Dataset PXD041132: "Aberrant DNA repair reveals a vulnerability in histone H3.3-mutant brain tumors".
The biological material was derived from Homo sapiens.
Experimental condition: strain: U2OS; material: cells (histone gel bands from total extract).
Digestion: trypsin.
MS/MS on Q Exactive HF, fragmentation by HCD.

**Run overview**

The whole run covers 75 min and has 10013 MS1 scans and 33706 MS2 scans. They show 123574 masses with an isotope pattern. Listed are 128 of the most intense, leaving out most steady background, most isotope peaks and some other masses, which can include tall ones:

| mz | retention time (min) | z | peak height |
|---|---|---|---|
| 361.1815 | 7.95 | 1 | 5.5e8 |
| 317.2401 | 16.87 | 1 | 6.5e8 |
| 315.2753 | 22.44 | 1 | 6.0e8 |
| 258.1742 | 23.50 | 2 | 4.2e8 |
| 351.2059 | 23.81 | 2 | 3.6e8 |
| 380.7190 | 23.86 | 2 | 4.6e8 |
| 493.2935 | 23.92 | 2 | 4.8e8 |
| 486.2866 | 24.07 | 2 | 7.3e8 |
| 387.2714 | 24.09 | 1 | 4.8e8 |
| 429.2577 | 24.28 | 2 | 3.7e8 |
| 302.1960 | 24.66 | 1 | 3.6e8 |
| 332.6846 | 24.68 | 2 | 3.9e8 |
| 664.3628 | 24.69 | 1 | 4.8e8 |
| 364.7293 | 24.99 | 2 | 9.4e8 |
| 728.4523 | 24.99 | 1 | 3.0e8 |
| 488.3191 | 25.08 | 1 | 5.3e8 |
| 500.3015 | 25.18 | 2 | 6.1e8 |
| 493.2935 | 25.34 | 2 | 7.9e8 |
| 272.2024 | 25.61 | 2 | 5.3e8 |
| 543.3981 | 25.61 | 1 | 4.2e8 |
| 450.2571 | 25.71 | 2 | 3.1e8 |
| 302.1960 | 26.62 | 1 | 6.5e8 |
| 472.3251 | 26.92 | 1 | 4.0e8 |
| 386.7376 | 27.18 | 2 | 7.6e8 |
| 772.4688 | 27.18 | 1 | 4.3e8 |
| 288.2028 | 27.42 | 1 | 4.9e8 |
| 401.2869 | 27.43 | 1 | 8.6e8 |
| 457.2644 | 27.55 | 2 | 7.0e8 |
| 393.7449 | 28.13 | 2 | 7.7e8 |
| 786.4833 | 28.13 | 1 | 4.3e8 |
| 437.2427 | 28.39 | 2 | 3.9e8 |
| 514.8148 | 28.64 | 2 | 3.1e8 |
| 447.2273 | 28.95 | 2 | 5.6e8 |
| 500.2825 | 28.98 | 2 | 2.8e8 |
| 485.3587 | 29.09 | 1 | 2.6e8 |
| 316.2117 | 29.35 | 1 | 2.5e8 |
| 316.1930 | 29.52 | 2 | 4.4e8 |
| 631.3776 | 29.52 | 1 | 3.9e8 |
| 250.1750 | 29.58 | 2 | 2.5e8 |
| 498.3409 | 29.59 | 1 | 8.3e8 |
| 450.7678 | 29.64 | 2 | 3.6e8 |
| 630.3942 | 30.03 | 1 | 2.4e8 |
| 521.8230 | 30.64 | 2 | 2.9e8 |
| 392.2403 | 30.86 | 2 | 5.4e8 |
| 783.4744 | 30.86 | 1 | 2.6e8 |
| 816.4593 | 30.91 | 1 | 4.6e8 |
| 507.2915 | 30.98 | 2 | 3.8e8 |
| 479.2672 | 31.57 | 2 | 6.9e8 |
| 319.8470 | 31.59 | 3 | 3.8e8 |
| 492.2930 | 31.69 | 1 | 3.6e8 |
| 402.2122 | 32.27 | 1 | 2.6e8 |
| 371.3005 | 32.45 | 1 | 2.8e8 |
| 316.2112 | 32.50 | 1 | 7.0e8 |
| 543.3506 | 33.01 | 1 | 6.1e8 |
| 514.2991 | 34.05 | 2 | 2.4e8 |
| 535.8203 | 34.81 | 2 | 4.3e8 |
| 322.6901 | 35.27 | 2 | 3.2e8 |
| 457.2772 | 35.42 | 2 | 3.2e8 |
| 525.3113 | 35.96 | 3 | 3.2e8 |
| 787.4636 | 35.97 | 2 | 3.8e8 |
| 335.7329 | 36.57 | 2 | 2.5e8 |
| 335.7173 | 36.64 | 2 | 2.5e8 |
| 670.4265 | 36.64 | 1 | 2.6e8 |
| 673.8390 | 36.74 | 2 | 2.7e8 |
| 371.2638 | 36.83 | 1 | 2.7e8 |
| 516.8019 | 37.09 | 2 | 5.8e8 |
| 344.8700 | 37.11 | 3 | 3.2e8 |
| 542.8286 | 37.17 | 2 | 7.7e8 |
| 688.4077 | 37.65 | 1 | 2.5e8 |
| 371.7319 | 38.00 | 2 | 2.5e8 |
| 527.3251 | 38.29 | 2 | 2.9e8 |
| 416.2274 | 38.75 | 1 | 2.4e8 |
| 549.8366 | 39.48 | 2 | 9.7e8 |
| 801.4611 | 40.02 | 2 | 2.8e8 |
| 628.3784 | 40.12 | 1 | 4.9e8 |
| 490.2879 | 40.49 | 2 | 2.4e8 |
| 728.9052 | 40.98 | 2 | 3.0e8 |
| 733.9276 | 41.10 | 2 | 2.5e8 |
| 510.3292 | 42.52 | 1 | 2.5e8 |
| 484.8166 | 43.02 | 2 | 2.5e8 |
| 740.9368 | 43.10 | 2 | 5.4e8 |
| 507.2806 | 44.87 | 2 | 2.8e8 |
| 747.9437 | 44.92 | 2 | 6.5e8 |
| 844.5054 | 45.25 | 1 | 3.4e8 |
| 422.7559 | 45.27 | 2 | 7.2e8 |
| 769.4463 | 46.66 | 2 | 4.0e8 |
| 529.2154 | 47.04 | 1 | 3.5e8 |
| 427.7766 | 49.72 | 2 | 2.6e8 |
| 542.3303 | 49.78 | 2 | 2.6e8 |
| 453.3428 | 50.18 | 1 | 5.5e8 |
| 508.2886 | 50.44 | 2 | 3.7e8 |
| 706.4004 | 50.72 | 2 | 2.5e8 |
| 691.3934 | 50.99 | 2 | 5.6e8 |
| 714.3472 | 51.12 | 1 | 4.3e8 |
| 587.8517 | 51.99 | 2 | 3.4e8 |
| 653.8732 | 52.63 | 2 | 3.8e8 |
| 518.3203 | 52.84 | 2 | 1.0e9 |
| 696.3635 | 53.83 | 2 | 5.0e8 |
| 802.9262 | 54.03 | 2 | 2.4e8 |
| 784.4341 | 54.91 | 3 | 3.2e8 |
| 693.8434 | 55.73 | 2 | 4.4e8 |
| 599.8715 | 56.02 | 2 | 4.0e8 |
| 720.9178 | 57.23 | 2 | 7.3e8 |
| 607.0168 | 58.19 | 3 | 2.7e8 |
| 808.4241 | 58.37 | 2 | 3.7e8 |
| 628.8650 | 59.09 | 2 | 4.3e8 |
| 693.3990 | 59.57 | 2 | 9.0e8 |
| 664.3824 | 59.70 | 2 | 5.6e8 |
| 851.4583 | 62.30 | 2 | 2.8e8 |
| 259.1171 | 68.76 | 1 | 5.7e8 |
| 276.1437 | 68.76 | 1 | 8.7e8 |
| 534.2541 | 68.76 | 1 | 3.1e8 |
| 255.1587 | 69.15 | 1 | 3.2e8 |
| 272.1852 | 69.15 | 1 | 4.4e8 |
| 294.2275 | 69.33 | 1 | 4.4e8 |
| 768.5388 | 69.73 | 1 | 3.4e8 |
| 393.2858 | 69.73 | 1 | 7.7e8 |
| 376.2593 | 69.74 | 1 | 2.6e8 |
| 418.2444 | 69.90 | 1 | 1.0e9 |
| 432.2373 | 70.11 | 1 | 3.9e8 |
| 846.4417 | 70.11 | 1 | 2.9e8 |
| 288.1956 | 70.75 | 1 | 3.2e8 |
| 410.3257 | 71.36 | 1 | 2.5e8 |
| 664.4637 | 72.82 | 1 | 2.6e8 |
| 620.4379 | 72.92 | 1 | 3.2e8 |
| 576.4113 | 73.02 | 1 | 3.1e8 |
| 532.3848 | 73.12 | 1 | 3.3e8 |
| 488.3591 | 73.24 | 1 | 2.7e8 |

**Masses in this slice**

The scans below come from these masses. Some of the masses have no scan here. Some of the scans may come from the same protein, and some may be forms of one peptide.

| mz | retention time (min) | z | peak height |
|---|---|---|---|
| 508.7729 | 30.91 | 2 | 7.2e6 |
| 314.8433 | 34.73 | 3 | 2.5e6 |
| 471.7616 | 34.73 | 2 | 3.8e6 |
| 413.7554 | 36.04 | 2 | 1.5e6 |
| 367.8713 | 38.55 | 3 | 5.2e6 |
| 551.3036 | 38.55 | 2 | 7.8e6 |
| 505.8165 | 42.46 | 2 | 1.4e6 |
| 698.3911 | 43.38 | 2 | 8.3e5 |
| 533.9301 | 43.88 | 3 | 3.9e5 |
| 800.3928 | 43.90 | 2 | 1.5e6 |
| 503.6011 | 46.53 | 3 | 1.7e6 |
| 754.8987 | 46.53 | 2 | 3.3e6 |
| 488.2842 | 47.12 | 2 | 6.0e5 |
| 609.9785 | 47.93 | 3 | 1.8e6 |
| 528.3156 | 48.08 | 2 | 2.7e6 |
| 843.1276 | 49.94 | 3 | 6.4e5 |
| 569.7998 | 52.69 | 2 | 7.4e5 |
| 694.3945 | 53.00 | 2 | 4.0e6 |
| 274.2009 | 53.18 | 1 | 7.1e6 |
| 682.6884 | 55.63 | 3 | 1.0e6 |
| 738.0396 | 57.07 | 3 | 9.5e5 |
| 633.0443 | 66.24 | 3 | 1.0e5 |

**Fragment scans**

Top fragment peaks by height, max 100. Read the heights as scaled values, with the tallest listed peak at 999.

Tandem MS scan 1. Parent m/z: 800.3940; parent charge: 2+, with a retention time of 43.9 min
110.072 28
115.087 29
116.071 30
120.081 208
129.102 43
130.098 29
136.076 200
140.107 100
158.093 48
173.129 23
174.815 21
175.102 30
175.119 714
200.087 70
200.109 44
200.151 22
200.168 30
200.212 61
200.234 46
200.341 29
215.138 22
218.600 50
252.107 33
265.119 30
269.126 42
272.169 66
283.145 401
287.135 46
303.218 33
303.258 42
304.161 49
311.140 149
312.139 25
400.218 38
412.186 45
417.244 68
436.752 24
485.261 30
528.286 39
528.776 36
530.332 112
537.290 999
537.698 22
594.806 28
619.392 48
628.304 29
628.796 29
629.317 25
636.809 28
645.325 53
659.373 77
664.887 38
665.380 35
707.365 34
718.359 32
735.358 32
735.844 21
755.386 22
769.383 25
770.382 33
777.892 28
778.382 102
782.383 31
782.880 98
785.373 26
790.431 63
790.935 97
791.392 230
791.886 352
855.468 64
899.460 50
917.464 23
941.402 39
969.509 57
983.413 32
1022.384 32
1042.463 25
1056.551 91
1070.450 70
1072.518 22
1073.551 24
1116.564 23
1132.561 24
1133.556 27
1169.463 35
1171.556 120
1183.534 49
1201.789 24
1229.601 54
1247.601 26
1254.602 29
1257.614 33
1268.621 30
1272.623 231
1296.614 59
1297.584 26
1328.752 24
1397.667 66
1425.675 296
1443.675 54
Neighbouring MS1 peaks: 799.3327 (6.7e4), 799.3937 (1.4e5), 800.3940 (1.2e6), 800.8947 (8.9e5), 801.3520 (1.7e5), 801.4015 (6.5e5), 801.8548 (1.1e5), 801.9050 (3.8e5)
Top candidate: FYTDSNGREILER (prob. 99%)
Source protein: Lysosomal alpha-mannosidase (MAN2B1, O00754)
Labelled peaks: 120.081 (immonium F); 136.076 (immonium Y); 158.093 (y1-NH3); 175.119 (y1); 265.119 (int. YT); 283.145 (a2); 287.135 (y2-NH3); 304.161 (y2); 311.140 (b2); 400.218 (y3-NH3); 412.186 (b3); 417.244 (y3); 436.752 (y7++); 485.261 (y8-NH3++); 528.286 (y9-H2O++); 528.776 (y9-NH3++); 530.332 (y4); 537.290 (y9++); 594.806 (y10++); 636.809 (y11-NH3++); 645.325 (y11++); 659.373 (y5); 791.392 (p-H2O++); 791.886 (p-NH3++); 855.468 (y7-NH3); 941.402 (b8); 969.509 (y8-NH3); 1042.463 (a9); 1056.551 (y9-NH3); 1070.450 (b9); 1073.551 (y9); 1171.556 (y10-NH3); 1183.534 (b10); 1268.621 (a11); 1272.623 (y11-NH3); 1296.614 (b11); 1397.667 (a12); 1425.675 (b12)

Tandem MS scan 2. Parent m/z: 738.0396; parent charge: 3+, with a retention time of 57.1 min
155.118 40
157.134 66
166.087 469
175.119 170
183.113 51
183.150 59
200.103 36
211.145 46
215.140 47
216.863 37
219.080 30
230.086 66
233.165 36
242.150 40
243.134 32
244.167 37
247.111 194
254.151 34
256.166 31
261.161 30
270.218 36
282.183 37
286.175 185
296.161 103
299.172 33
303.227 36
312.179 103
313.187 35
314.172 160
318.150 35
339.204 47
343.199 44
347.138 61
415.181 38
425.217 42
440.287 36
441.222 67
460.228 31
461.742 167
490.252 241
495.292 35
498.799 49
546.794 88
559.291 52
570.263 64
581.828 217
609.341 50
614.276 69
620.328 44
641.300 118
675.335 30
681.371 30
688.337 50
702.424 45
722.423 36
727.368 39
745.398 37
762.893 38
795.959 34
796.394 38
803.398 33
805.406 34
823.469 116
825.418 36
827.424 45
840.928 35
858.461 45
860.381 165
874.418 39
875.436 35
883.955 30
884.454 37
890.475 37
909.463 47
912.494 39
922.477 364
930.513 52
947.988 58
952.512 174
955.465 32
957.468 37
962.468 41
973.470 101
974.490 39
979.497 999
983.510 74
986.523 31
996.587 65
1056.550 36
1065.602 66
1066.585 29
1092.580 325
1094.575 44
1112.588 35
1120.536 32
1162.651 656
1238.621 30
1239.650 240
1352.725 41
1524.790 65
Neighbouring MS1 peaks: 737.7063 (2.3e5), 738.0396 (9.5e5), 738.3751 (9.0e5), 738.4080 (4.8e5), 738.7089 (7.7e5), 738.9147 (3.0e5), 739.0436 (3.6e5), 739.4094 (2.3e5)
Top candidate: VM[Oxidation]AGALEGDIFIGPK[Propionyl]AEEHR (prob. 60%); else VM[Oxidation]AGALEGDLFIGPK[Propionyl]AEEHR (prob. 30%)
I/L variants: identical fragment masses.
Source protein: Alpha-centractin (ACTR1A, P61163) (or a close relative)
Labelled peaks (best match): 175.119 (y1); 183.113 (b2-CH4SO); 200.103 (int. AGA); 215.140 (int. LE-CO); 219.080 (int. M[Oxidation]A); 233.165 (int. IF-CO); 242.150 (int. GAL); 243.134 (int. LE); 247.111 (b2); 254.151 (b3-CH4SO); 256.166 (int. K[Propionyl]A); 261.161 (int. IF); 282.183 (int. PK[Propionyl]); 296.161 (int. ALE-H2O); 312.179 (y2); 313.187 (int. AGAL); 314.172 (int. ALE); 318.150 (b3); 339.204 (int. GPK[Propionyl]); 347.138 (int. M[Oxidation]AGA); 415.181 (int. LEGD); 441.222 (y3); 461.742 (y7++); 490.252 (y8++); 495.292 (b6-CH4SO); 546.794 (y9++); 559.291 (b6); 570.263 (y4); 620.328 (y10++); 641.300 (y5); 688.337 (b7); 762.893 (y13++); 825.418 (y6); 827.424 (y14++); 860.381 (b9); 875.436 (y15-NH3++); 883.955 (y15++); 884.454 (y15++ isotope); 922.477 (y7); 947.988 (y17++); 955.465 (b10-H2O); 962.468 (y8-NH3); 973.470 (b10); 979.497 (y8); 983.510 (y18++); 1092.580 (y9); 1120.536 (b11); 1239.650 (y10); 1352.725 (y11); 1524.790 (y13)

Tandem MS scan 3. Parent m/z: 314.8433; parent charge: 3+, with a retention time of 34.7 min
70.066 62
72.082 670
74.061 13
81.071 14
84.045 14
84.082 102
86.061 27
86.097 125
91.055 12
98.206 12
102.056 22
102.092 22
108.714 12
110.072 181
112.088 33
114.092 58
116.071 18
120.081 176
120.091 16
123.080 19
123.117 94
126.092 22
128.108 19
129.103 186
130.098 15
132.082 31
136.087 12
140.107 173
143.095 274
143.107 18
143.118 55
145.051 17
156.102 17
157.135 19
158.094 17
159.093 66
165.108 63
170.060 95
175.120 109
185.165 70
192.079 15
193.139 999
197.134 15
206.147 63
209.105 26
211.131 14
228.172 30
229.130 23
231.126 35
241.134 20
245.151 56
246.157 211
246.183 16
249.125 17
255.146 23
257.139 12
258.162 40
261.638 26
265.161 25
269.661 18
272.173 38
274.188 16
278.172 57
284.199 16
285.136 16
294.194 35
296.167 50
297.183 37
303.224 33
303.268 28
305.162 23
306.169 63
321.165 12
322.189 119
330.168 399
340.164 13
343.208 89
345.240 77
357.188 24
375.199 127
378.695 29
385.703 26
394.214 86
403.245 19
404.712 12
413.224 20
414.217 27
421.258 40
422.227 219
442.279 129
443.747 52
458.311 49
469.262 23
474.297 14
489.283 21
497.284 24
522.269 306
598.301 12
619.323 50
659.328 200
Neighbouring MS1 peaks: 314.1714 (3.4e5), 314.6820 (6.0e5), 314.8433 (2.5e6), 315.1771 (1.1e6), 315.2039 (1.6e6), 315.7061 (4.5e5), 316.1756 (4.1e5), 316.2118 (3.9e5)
Top candidate: VK[Propionyl]HFEAR (prob. 85%); else none of these (prob. 15%)
Source protein: Delta(24)-sterol reductase (DHCR24, Q15392)
Labelled peaks: 72.082 (immonium V); 84.045 (immonium E-H2O); 102.056 (immonium E); 110.072 (immonium H); 112.088 (immonium R-NH3); 120.081 (immonium F); 158.094 (y1-NH3); 175.120 (y1); 211.131 (b3++); 229.130 (y2-NH3); 246.157 (y2); 261.638 (y4++); 284.199 (b2); 321.165 (y5-H2O++); 330.168 (y5++); 357.188 (y3-H2O); 375.199 (y3); 403.245 (b3-H2O); 413.224 (y6-H2O++); 421.258 (b3); 422.227 (y6++); 522.269 (y4); 598.301 (int. K[Propionyl]HFE); 659.328 (y5)

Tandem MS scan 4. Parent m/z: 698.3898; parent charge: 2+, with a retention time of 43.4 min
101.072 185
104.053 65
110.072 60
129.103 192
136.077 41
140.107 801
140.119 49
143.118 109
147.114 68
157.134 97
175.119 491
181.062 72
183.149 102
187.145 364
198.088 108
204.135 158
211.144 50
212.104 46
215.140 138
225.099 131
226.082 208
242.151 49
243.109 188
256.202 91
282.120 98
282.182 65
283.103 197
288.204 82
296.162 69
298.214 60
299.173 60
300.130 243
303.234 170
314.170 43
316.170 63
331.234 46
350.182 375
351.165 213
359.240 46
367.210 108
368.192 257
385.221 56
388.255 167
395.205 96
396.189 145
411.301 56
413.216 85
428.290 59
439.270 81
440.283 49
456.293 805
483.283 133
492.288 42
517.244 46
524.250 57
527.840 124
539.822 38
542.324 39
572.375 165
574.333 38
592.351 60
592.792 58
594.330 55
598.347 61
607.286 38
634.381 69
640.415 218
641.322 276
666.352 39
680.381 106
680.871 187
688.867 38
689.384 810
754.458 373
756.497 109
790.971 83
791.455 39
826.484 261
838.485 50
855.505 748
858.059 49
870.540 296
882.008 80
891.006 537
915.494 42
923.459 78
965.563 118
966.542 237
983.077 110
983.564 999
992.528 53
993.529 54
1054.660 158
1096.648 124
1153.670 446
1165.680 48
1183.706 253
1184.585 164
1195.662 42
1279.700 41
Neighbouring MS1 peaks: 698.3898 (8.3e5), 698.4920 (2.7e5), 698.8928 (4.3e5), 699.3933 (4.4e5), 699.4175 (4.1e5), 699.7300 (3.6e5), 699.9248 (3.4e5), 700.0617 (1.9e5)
Top candidate: QNGIQTNK[Propionyl]PALR (prob. 90%)
Source protein: Syntaxin-5 (STX5, Q13190)
Labelled peaks: 101.072 (a1); 175.119 (y1); 225.099 (b2-H2O); 226.082 (b2-NH3); 242.151 (int. IQ); 243.109 (b2); 282.120 (b3-H2O); 282.182 (int. K[Propionyl]P); 283.103 (b3-NH3); 288.204 (y2); 299.173 (int. NK[Propionyl]); 300.130 (b3); 359.240 (y3); 385.221 (a4); 395.205 (b4-H2O); 396.189 (b4-NH3); 413.216 (b4); 439.270 (y4-NH3); 456.293 (y4); 483.283 (y8-H2O++); 492.288 (y8++); 524.250 (b5-NH3); 539.822 (y9-H2O++); 640.415 (y5); 689.384 (p-H2O++); 754.458 (y6); 838.485 (y7-NH3); 855.505 (y7); 923.459 (b8-NH3); 965.563 (y8-H2O); 966.542 (y8-NH3); 983.564 (y8); 1096.648 (y9); 1153.670 (y10)

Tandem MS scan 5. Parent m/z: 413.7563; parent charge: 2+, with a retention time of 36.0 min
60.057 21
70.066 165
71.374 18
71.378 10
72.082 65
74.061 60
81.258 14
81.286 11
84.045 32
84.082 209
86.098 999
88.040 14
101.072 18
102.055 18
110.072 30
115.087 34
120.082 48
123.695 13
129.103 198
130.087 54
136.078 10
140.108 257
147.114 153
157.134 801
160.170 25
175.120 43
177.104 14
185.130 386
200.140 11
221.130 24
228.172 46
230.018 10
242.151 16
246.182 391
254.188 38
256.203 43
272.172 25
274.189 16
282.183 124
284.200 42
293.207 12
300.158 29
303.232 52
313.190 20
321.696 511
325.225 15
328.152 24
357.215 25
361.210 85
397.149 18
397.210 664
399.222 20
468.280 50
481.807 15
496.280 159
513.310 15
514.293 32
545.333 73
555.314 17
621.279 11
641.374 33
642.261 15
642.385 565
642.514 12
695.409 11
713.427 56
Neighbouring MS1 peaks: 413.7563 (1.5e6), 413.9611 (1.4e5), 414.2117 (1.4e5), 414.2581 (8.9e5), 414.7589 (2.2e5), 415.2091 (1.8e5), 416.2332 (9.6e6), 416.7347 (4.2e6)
Top candidate: LAPK[Propionyl]DVK (prob. 90%)
Source protein: Alpha-centractin (ACTR1A, P61163)
Labelled peaks: 70.066 (immonium P); 72.082 (immonium V); 84.082 (immonium K-NH3); 86.098 (immonium L/I); 88.040 (immonium D); 129.103 (y1-H2O); 130.087 (y1-NH3); 147.114 (y1); 157.134 (a2); 185.130 (b2); 228.172 (y2-H2O); 246.182 (y2); 254.188 (a3); 282.183 (b3); 300.158 (int. K[Propionyl]D); 321.696 (y5++); 357.215 (y6++); 361.210 (y3); 397.210 (int. PK[Propionyl]D); 496.280 (int. PK[Propionyl]DV); 545.333 (y4); 642.385 (y5); 695.409 (y6-H2O); 713.427 (y6)

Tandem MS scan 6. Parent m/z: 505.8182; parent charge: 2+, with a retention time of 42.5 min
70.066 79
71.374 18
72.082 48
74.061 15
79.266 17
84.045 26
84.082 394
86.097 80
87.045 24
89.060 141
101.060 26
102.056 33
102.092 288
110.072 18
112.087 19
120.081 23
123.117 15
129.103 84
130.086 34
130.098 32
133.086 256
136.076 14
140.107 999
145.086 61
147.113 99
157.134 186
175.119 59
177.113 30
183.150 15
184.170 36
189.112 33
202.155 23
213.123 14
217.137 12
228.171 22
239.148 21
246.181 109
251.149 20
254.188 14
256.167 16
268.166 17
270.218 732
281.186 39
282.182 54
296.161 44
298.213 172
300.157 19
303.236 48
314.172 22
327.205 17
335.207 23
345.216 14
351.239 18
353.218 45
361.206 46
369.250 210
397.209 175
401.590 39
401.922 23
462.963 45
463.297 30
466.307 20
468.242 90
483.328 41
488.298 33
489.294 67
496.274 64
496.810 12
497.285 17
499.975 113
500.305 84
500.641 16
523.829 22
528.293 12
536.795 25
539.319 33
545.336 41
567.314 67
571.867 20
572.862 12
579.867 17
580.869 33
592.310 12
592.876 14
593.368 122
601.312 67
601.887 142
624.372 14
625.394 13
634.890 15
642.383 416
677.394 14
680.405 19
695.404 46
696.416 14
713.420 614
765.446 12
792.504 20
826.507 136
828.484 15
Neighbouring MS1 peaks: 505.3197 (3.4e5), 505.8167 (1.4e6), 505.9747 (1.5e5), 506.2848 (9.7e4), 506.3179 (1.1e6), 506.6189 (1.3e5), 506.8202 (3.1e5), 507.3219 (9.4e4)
Relative to scan 5, the neutral mass is about 184.12 Da heavier. The peaks in common include that scan's y1, y2, y3, y4, y5 and y6. Shifted by that mass: that scan's b2 to 369.250 (b3 here), b3 to 466.307 (b4 here).
Top candidate: K[Propionyl]LAPK[Propionyl]DVK (prob. 90%)
Source protein: Alpha-centractin (ACTR1A, P61163)
Labelled peaks: 70.066 (immonium P); 72.082 (immonium V); 84.082 (immonium K-NH3); 86.097 (immonium L/I); 129.103 (y1-H2O); 130.086 (y1-NH3); 147.113 (y1); 157.134 (a1); 228.171 (y2-H2O); 246.181 (y2); 254.188 (int. PK[Propionyl]-CO); 270.218 (a2); 281.186 (b2-NH3); 282.182 (int. PK[Propionyl]); 298.213 (b2); 300.157 (int. K[Propionyl]D); 351.239 (b3-H2O); 353.218 (int. APK[Propionyl]); 361.206 (y3); 369.250 (b3); 397.209 (int. PK[Propionyl]D); 466.307 (b4); 468.242 (int. APK[Propionyl]D); 496.274 (int. PK[Propionyl]DV); 496.810 (p-H2O++); 545.336 (y4); 624.372 (y5-H2O); 642.383 (y5); 695.404 (y6-H2O); 713.420 (y6); 765.446 (b6); 826.507 (y7)

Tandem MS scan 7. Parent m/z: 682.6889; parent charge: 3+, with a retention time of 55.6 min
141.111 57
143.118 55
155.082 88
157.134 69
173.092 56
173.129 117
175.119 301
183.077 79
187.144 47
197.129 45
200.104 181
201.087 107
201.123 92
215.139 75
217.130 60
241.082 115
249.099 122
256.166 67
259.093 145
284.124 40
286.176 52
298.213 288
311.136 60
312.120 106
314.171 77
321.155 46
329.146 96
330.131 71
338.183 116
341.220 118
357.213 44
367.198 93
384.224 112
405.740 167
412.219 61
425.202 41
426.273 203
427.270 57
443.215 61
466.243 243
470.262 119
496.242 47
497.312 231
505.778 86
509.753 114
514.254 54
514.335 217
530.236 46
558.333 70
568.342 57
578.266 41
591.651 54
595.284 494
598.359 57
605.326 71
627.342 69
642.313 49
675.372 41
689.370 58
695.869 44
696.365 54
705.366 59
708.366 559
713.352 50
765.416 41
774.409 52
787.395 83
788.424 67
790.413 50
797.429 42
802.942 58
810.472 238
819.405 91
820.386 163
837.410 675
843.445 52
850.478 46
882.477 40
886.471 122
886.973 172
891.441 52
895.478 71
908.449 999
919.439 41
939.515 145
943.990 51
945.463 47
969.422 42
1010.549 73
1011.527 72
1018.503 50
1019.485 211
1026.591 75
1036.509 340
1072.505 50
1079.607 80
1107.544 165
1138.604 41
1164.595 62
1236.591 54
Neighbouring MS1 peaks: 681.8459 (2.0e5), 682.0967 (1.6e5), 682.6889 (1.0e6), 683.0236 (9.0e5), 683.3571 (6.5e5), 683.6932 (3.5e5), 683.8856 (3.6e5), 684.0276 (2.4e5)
Top candidate: LK[Propionyl]QAK[Propionyl]EEAQAEIEQYR (prob. 70%); else none of these (prob. 30%)
Source protein: V-type proton ATPase subunit G 1 (ATP6V1G1, O75348), if the peptide is right
Labelled peaks: 173.092 (int. EA-CO); 175.119 (y1); 183.077 (int. EA-H2O); 200.104 (int. QA); 201.087 (int. EA); 241.082 (int. EE-H2O); 256.166 (int. AK[Propionyl]); 259.093 (int. EE); 286.176 (int. K[Propionyl]E-CO); 298.213 (b2); 311.136 (int. EAQ-H2O); 312.120 (int. EEA-H2O); 314.171 (int. K[Propionyl]E); 321.155 (y2-NH3); 329.146 (int. EAQ); 330.131 (int. EEA); 338.183 (y2); 341.220 (b5++); 384.224 (int. K[Propionyl]QA); 405.740 (b6++); 425.202 (int. K[Propionyl]EE-H2O); 426.273 (b3); 443.215 (int. K[Propionyl]EE); 466.243 (y3); 470.262 (b7++); 497.312 (b4); 505.778 (b8++); 509.753 (y8-H2O++); 514.254 (int. AK[Propionyl]EE); 568.342 (int. K[Propionyl]QAK[Propionyl]); 595.284 (y4); 605.326 (b10++); 708.366 (y5); 810.472 (b6); 819.405 (y6-H2O); 820.386 (y6-NH3); 837.410 (y6); 908.449 (y7); 939.515 (b7); 1010.549 (b8); 1018.503 (y8-H2O); 1019.485 (y8-NH3); 1036.509 (y8); 1107.544 (y9); 1138.604 (b9); 1236.591 (y10)

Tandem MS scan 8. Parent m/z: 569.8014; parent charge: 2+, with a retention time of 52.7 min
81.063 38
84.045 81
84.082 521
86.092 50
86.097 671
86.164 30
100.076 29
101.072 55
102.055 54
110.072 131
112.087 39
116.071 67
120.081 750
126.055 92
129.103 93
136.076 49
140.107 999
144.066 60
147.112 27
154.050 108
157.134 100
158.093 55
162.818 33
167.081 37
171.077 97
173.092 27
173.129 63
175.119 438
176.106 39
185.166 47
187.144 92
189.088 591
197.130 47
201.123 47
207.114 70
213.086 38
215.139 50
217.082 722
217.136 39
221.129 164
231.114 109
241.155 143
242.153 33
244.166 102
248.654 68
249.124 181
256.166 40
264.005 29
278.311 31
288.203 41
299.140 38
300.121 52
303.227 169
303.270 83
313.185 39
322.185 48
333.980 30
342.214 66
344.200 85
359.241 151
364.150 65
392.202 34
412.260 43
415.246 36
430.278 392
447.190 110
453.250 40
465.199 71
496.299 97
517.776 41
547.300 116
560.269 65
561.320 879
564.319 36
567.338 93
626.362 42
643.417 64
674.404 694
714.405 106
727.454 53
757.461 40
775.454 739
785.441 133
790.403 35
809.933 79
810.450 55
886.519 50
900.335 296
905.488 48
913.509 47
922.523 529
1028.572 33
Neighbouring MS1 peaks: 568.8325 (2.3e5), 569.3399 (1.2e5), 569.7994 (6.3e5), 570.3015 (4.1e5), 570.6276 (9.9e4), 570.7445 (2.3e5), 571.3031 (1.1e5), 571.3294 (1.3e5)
Top candidate: SEFTLMAK[Propionyl]R (prob. 90%)
Source protein: Syntaxin-5 (STX5, Q13190)
Labelled peaks: 84.045 (immonium E-H2O); 86.097 (immonium L/I); 102.055 (immonium E); 112.087 (immonium R-NH3); 120.081 (immonium F); 158.093 (y1-NH3); 175.119 (y1); 187.144 (int. TL-CO); 189.088 (a2); 197.130 (int. TL-H2O); 215.139 (int. TL); 217.082 (b2); 221.129 (int. FT-CO); 231.114 (int. FT-H2O); 249.124 (int. FT); 256.166 (int. AK[Propionyl]); 342.214 (y2-NH3); 359.241 (y2); 364.150 (b3); 430.278 (y3); 447.190 (b4-H2O); 453.250 (y7-NH3++); 465.199 (b4); 517.776 (y8-NH3++); 560.269 (b5-H2O); 561.320 (y4); 674.404 (y5); 775.454 (y6); 905.488 (y7-NH3); 922.523 (y7)

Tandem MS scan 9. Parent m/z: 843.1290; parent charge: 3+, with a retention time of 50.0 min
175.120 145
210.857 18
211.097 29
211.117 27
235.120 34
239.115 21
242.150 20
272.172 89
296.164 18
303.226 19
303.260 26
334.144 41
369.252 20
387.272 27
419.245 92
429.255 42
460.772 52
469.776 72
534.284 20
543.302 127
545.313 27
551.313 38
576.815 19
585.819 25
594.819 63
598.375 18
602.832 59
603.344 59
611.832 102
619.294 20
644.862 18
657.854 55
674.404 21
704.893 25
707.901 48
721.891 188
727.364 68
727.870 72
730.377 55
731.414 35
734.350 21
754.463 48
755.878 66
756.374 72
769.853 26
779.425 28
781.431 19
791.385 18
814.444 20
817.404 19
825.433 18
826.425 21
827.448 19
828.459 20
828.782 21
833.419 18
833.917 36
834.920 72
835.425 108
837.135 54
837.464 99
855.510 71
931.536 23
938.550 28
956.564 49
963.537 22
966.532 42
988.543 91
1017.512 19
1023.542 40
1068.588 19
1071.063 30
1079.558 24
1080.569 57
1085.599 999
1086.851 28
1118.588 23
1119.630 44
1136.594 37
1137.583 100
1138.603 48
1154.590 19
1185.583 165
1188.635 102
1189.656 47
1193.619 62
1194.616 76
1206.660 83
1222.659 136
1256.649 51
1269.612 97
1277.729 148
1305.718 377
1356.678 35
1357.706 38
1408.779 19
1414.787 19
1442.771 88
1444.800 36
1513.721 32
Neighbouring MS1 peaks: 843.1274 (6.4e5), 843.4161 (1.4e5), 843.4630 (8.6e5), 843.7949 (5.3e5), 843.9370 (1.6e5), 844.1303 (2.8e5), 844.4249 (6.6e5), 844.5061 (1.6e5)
Top candidate: RLK[Propionyl]GSGVTTYSVHPGTVQSELVR (prob. 90%)
Source protein: Retinol dehydrogenase 11 (RDH11, Q8TC12)
Labelled peaks: 175.120 (y1); 235.120 (int. HP); 242.150 (int. K[Propionyl]G); 387.272 (y3); 419.245 (b8-H2O++); 469.776 (b9-H2O++); 543.302 (y10++); 551.313 (b10-H2O++); 594.819 (b11-H2O++); 598.375 (b5); 602.832 (y11-H2O++); 603.344 (y5); 611.832 (y11++); 644.862 (b12-NH3++); 704.893 (y13++); 721.891 (b13++); 731.414 (y6); 754.463 (b7); 837.135 (p-H2O+++); 837.464 (p-NH3+++); 855.510 (b8); 931.536 (y8); 938.550 (b9-H2O); 956.564 (b9); 988.543 (y9); 1068.588 (y10-NH3); 1071.063 (b20++); 1085.599 (y10); 1118.588 (b21-H2O++); 1119.630 (b10); 1188.635 (b11-H2O); 1206.660 (b11); 1222.659 (y11); 1277.729 (a12); 1305.718 (b12); 1408.779 (y13); 1414.787 (a13); 1442.771 (b13)

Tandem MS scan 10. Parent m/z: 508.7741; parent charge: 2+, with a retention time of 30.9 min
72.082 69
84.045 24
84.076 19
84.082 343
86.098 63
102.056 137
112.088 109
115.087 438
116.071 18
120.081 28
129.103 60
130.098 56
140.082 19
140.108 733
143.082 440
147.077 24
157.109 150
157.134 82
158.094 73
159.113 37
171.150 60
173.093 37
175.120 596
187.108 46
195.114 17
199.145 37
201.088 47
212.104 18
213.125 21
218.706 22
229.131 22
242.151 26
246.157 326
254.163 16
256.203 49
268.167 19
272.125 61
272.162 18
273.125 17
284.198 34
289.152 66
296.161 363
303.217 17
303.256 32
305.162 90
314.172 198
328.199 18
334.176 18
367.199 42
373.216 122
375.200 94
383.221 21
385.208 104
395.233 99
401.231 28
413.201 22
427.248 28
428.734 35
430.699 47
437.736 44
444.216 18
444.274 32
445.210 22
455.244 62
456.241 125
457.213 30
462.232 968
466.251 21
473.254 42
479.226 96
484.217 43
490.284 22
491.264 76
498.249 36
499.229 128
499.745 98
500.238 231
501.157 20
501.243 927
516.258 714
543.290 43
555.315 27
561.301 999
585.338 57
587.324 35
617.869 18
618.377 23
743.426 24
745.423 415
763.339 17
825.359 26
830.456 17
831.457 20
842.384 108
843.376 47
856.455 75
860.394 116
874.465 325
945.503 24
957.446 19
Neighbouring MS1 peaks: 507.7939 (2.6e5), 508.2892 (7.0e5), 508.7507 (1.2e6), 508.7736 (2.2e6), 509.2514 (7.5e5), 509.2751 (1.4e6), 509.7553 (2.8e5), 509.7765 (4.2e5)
Top candidate: AAEK[Propionyl]VSEAR (prob. 90%)
Source protein: V-type proton ATPase subunit G 1 (ATP6V1G1, O75348)
Labelled peaks: 72.082 (immonium V); 84.045 (immonium E-H2O); 102.056 (immonium E); 112.088 (immonium R-NH3); 115.087 (a2); 143.082 (b2); 157.109 (y1-H2O); 158.094 (y1-NH3); 159.113 (int. VS-CO); 173.093 (int. AE-CO); 175.120 (y1); 187.108 (int. VS); 201.088 (int. AE); 229.131 (y2-NH3); 246.157 (y2); 256.203 (int. K[Propionyl]V-CO); 272.125 (b3); 284.198 (int. K[Propionyl]V); 296.161 (int. EK[Propionyl]-H2O); 314.172 (int. EK[Propionyl]); 367.199 (int. AEK[Propionyl]-H2O); 373.216 (y6++); 375.200 (y3); 385.208 (int. AEK[Propionyl]); 413.201 (b8-NH3++); 428.734 (y7-H2O++); 437.736 (y7++); 445.210 (y4-NH3); 462.232 (y4); 473.254 (y8++); 543.290 (y5-H2O); 555.315 (b5); 561.301 (y5); 745.423 (y6); 856.455 (y7-H2O); 874.465 (y7); 945.503 (y8)

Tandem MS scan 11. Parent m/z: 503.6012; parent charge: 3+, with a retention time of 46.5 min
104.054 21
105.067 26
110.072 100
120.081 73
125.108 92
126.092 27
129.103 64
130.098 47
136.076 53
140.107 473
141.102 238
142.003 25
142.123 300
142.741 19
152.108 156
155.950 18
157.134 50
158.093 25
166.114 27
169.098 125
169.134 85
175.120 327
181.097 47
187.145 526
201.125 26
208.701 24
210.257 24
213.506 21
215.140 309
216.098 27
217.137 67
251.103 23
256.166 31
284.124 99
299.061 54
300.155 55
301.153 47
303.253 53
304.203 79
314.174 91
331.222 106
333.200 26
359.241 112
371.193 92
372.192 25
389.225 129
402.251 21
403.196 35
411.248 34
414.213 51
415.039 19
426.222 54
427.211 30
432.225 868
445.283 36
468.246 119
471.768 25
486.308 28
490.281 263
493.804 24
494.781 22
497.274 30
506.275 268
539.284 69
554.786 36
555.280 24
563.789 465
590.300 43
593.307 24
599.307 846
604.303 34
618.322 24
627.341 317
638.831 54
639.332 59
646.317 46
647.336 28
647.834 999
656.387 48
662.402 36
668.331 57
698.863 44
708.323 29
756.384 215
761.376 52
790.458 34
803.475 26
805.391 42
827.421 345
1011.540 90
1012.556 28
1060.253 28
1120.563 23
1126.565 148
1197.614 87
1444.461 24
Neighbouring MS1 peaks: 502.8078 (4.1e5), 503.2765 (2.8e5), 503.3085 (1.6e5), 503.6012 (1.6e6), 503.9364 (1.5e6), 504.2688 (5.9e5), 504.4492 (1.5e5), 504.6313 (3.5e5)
Top candidate: LTPADK[Propionyl]AEHMK[Propionyl]R (prob. 90%)
Source protein: Lipid droplet-regulating VLDL assembly factor AUP1 (AUP1, Q9Y679)
Labelled peaks: 104.054 (immonium M); 110.072 (immonium H); 141.102 (int. PA-CO); 158.093 (y1-NH3); 169.098 (int. PA); 175.120 (y1); 187.145 (a2); 215.140 (b2); 256.166 (int. K[Propionyl]A); 284.124 (int. PAD); 300.155 (int. DK[Propionyl]); 314.174 (y4++); 359.241 (y2); 371.193 (int. ADK[Propionyl]); 414.213 (y6++); 432.225 (y10+++); 468.246 (int. PADK[Propionyl]); 490.281 (y3); 497.274 (y7-H2O++); 506.275 (y7++); 539.284 (int. PADK[Propionyl]A); 554.786 (y8-H2O++); 555.280 (y8-NH3++); 563.789 (y8++); 590.300 (y9-H2O++); 599.307 (y9++); 627.341 (y4); 638.831 (y10-H2O++); 639.332 (y10-H2O++ isotope); 647.834 (y10++); 668.331 (int. PADK[Propionyl]AE); 756.384 (y5); 827.421 (y6); 1011.540 (y7); 1126.565 (y8); 1197.614 (y9)

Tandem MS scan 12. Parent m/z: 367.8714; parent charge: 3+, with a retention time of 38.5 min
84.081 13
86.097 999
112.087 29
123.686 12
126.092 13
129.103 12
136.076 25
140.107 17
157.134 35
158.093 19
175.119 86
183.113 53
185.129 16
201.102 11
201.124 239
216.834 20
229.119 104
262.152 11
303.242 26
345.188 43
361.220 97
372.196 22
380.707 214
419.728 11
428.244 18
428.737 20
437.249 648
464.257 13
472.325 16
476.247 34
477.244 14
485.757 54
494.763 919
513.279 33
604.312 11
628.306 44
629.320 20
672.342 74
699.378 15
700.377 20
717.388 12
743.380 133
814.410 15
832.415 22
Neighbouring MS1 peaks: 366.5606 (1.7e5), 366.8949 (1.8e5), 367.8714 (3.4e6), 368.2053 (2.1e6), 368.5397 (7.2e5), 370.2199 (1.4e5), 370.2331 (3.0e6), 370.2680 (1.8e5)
Top candidate: IDIAGRDVSR (prob. 99%)
Source protein: Alpha-centractin (ACTR1A, P61163)
Labelled peaks: 86.097 (immonium L/I); 112.087 (immonium R-NH3); 157.134 (int. IA-CO); 158.093 (y1-NH3); 175.119 (y1); 185.129 (int. IA); 201.124 (a2); 229.119 (b2); 262.152 (y2); 345.188 (y6++); 361.220 (y3); 372.196 (y7-NH3++); 380.707 (y7++); 428.244 (y8-H2O++); 428.737 (y8-NH3++); 437.249 (y8++); 476.247 (y4); 485.757 (y9-H2O++); 494.763 (y9++); 672.342 (y6-NH3); 743.380 (y7-NH3)

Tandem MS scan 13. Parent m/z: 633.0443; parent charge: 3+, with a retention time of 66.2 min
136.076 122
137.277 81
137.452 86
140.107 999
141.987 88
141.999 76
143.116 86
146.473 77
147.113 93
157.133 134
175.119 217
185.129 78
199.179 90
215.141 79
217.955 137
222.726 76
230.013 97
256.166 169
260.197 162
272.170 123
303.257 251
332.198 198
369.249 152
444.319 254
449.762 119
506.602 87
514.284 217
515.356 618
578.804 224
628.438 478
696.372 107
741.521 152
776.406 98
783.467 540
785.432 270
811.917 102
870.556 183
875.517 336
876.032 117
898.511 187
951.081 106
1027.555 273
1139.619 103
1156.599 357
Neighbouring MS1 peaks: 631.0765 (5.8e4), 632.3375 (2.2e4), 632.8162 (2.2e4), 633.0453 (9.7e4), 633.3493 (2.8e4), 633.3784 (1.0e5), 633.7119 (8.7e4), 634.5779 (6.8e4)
Top candidate: FK[Propionyl]ARPELEELLAK[Propionyl]LK (prob. 90%)
Source protein: Large ribosomal subunit protein mL48 (MRPL48, Q96GC5)
Labelled peaks: 147.113 (y1); 157.133 (int. LA-CO); 185.129 (int. LA); 256.166 (int. K[Propionyl]A); 260.197 (y2); 332.198 (b2); 369.249 (int. LAK[Propionyl]); 444.319 (y3); 449.762 (b7++); 514.284 (b8++); 515.356 (y4); 578.804 (b9++); 628.438 (y5); 741.521 (y6); 783.467 (y13++); 785.432 (b6); 870.556 (y7); 875.517 (y14++); 898.511 (b7); 1027.555 (b8); 1156.599 (b9)

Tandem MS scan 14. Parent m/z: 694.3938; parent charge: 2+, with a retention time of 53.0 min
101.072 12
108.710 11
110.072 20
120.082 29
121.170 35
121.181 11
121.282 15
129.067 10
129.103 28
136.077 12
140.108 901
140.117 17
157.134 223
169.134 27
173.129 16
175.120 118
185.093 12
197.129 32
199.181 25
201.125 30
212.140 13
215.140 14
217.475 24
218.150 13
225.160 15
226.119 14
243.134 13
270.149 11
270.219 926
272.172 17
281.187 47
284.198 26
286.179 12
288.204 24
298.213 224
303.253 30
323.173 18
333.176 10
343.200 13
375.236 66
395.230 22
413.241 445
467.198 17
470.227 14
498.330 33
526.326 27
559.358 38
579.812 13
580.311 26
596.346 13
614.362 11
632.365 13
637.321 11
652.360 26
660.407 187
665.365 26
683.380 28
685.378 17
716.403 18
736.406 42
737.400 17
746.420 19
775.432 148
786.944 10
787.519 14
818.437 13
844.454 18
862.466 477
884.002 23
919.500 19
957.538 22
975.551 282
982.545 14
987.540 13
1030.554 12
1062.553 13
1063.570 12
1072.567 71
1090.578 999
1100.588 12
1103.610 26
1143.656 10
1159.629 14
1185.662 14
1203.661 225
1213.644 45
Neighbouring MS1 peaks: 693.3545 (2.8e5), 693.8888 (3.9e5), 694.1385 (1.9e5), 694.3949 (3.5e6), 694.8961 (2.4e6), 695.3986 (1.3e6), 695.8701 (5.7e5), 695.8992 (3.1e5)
Top candidate: K[Propionyl]LDLSDTK[Propionyl]SIR (prob. 90%)
Source protein: Retinol dehydrogenase 11 (RDH11, Q8TC12) (or a close relative)
Labelled peaks: 157.134 (a1); 173.129 (int. LS-CO); 175.120 (y1); 201.125 (int. LS); 270.219 (a2); 281.187 (b2-NH3); 286.179 (int. TK[Propionyl]); 288.204 (y2); 298.213 (b2); 375.236 (y3); 395.230 (b3-H2O); 413.241 (b3); 498.330 (a4); 526.326 (b4); 559.358 (y4); 660.407 (y5); 775.432 (y6); 844.454 (y7-H2O); 862.466 (y7); 957.538 (y8-H2O); 975.551 (y8); 1072.567 (y9-H2O); 1090.578 (y9); 1100.588 (b9); 1185.662 (y10-H2O); 1203.661 (y10)

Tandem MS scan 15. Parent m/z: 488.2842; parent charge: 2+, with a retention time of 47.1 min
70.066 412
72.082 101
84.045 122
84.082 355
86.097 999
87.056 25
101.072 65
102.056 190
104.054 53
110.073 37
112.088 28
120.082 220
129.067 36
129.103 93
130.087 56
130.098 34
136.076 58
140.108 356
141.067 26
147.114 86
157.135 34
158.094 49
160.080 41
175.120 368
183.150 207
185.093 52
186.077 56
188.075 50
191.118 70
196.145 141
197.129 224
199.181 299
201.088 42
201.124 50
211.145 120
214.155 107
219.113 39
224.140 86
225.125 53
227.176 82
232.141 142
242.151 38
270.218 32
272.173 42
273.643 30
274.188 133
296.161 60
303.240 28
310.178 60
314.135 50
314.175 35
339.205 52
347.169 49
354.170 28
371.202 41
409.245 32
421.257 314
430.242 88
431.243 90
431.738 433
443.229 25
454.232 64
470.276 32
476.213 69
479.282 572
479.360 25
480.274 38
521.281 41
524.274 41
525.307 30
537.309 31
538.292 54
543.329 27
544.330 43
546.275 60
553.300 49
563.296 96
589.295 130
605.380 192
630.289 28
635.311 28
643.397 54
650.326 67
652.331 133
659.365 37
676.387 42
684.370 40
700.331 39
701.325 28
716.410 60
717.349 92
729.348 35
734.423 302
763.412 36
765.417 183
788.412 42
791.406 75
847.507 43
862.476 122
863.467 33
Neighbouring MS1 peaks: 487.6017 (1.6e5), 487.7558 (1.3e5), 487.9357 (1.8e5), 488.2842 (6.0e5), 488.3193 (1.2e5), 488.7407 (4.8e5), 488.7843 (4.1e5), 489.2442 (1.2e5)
Top candidate: QLEK[Propionyl]FVR (prob. 90%)
Source protein: Delta(24)-sterol reductase (DHCR24, Q15392)
Labelled peaks: 72.082 (immonium V); 84.045 (immonium E-H2O); 86.097 (immonium L/I); 101.072 (a1); 102.056 (immonium E); 112.088 (immonium R-NH3); 120.082 (immonium F); 158.094 (y1-NH3); 175.120 (y1); 214.155 (a2); 224.140 (b2-H2O); 225.125 (b2-NH3); 242.151 (b2); 274.188 (y2); 354.170 (b3-NH3); 421.257 (y3); 479.282 (p-H2O++); 537.309 (b4-H2O); 538.292 (b4-NH3); 605.380 (y4); 684.370 (b5-H2O); 716.410 (y5-H2O); 734.423 (y5); 847.507 (y6)

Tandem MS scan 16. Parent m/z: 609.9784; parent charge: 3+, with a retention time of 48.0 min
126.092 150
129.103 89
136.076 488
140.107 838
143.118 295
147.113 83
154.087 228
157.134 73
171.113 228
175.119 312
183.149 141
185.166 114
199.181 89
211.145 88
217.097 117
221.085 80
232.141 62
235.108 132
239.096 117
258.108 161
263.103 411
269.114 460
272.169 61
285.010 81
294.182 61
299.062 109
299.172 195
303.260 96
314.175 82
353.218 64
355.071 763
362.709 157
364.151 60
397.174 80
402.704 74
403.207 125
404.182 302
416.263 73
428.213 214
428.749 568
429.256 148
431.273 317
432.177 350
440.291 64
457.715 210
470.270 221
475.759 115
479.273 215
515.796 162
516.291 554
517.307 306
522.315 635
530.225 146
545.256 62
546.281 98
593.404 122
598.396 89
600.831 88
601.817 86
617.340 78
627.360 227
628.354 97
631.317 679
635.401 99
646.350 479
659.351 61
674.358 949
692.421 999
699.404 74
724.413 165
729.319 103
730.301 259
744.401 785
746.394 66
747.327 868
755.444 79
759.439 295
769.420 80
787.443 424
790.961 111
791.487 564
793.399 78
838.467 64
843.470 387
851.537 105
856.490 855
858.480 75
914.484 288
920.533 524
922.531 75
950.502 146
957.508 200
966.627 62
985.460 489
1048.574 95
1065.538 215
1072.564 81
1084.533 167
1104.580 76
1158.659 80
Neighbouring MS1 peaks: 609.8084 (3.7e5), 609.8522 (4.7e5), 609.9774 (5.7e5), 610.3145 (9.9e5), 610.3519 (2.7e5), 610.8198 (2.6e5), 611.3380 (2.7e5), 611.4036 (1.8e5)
Top candidate: REEDAEK[Propionyl]AVIDLNNR (prob. 90%)
Source protein: Splicing factor U2AF 35 kDa subunit (U2AF1, Q01081)
Labelled peaks: 175.119 (y1); 403.207 (y3); 457.715 (b7++); 516.291 (y4); 530.225 (b4); 631.317 (y5); 730.301 (b6); 744.401 (y6); 843.470 (y7); 985.460 (b8); 1084.533 (b9)

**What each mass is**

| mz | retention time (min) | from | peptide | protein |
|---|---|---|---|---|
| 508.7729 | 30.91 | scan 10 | AAEK[Propionyl]VSEAR | ATP6V1G1 |
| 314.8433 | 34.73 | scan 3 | VK[Propionyl]HFEAR | DHCR24 |
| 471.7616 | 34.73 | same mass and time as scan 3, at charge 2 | VK[Propionyl]HFEAR | DHCR24 |
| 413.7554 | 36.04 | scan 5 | LAPK[Propionyl]DVK | ACTR1A |
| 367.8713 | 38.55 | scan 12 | IDIAGRDVSR | ACTR1A |
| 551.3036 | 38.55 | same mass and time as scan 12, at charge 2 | IDIAGRDVSR | ACTR1A |
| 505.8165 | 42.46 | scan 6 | K[Propionyl]LAPK[Propionyl]DVK | ACTR1A |
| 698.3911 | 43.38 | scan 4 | QNGIQTNK[Propionyl]PALR | STX5 |
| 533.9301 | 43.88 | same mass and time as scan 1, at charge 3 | FYTDSNGREILER | MAN2B1 |
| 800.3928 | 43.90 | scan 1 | FYTDSNGREILER | MAN2B1 |
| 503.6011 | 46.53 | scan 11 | LTPADK[Propionyl]AEHMK[Propionyl]R | AUP1 |
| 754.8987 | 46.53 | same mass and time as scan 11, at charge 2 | LTPADK[Propionyl]AEHMK[Propionyl]R | AUP1 |
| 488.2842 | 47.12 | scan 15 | QLEK[Propionyl]FVR | DHCR24 |
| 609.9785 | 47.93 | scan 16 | REEDAEK[Propionyl]AVIDLNNR | U2AF1 |
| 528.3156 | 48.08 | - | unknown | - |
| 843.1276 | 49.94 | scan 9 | RLK[Propionyl]GSGVTTYSVHPGTVQSELVR | RDH11 |
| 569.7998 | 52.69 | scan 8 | SEFTLMAK[Propionyl]R | STX5 |
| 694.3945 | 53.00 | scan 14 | K[Propionyl]LDLSDTK[Propionyl]SIR | RDH11 (or a close relative) |
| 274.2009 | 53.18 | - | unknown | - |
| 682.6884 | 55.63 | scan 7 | LK[Propionyl]QAK[Propionyl]EEAQAEIEQYR (uncertain) | ATP6V1G1, if the peptide is right |
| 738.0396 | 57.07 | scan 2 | VM[Oxidation]AGALEGDIFIGPK[Propionyl]AEEHR (I or L uncertain) | ACTR1A (or a close relative) |
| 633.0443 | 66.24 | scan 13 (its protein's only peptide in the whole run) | FK[Propionyl]ARPELEELLAK[Propionyl]LK | MRPL48 (rests on one peptide) |

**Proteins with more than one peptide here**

- Scans 2, 5, 6 and 12: 4 peptides of Alpha-centractin (ACTR1A, P61163). These scans cover residues 47-66, 183-192 and 320-327 of its 376 residues. 1 of the peptides could also come from a close relative.
- Scans 3 and 15: 2 peptides of Delta(24)-sterol reductase (DHCR24, Q15392). These scans cover residues 445-451 and 456-462 of its 516 residues.
- Scans 4 and 8: 2 peptides of Syntaxin-5 (STX5, Q13190). These scans cover residues 75-86 and 92-100 of its 355 residues.
- Scans 9 and 14: 2 peptides of Retinol dehydrogenase 11 (RDH11, Q8TC12). These scans cover residues 98-108 and 219-241 of its 318 residues. 1 of the peptides could also come from a close relative.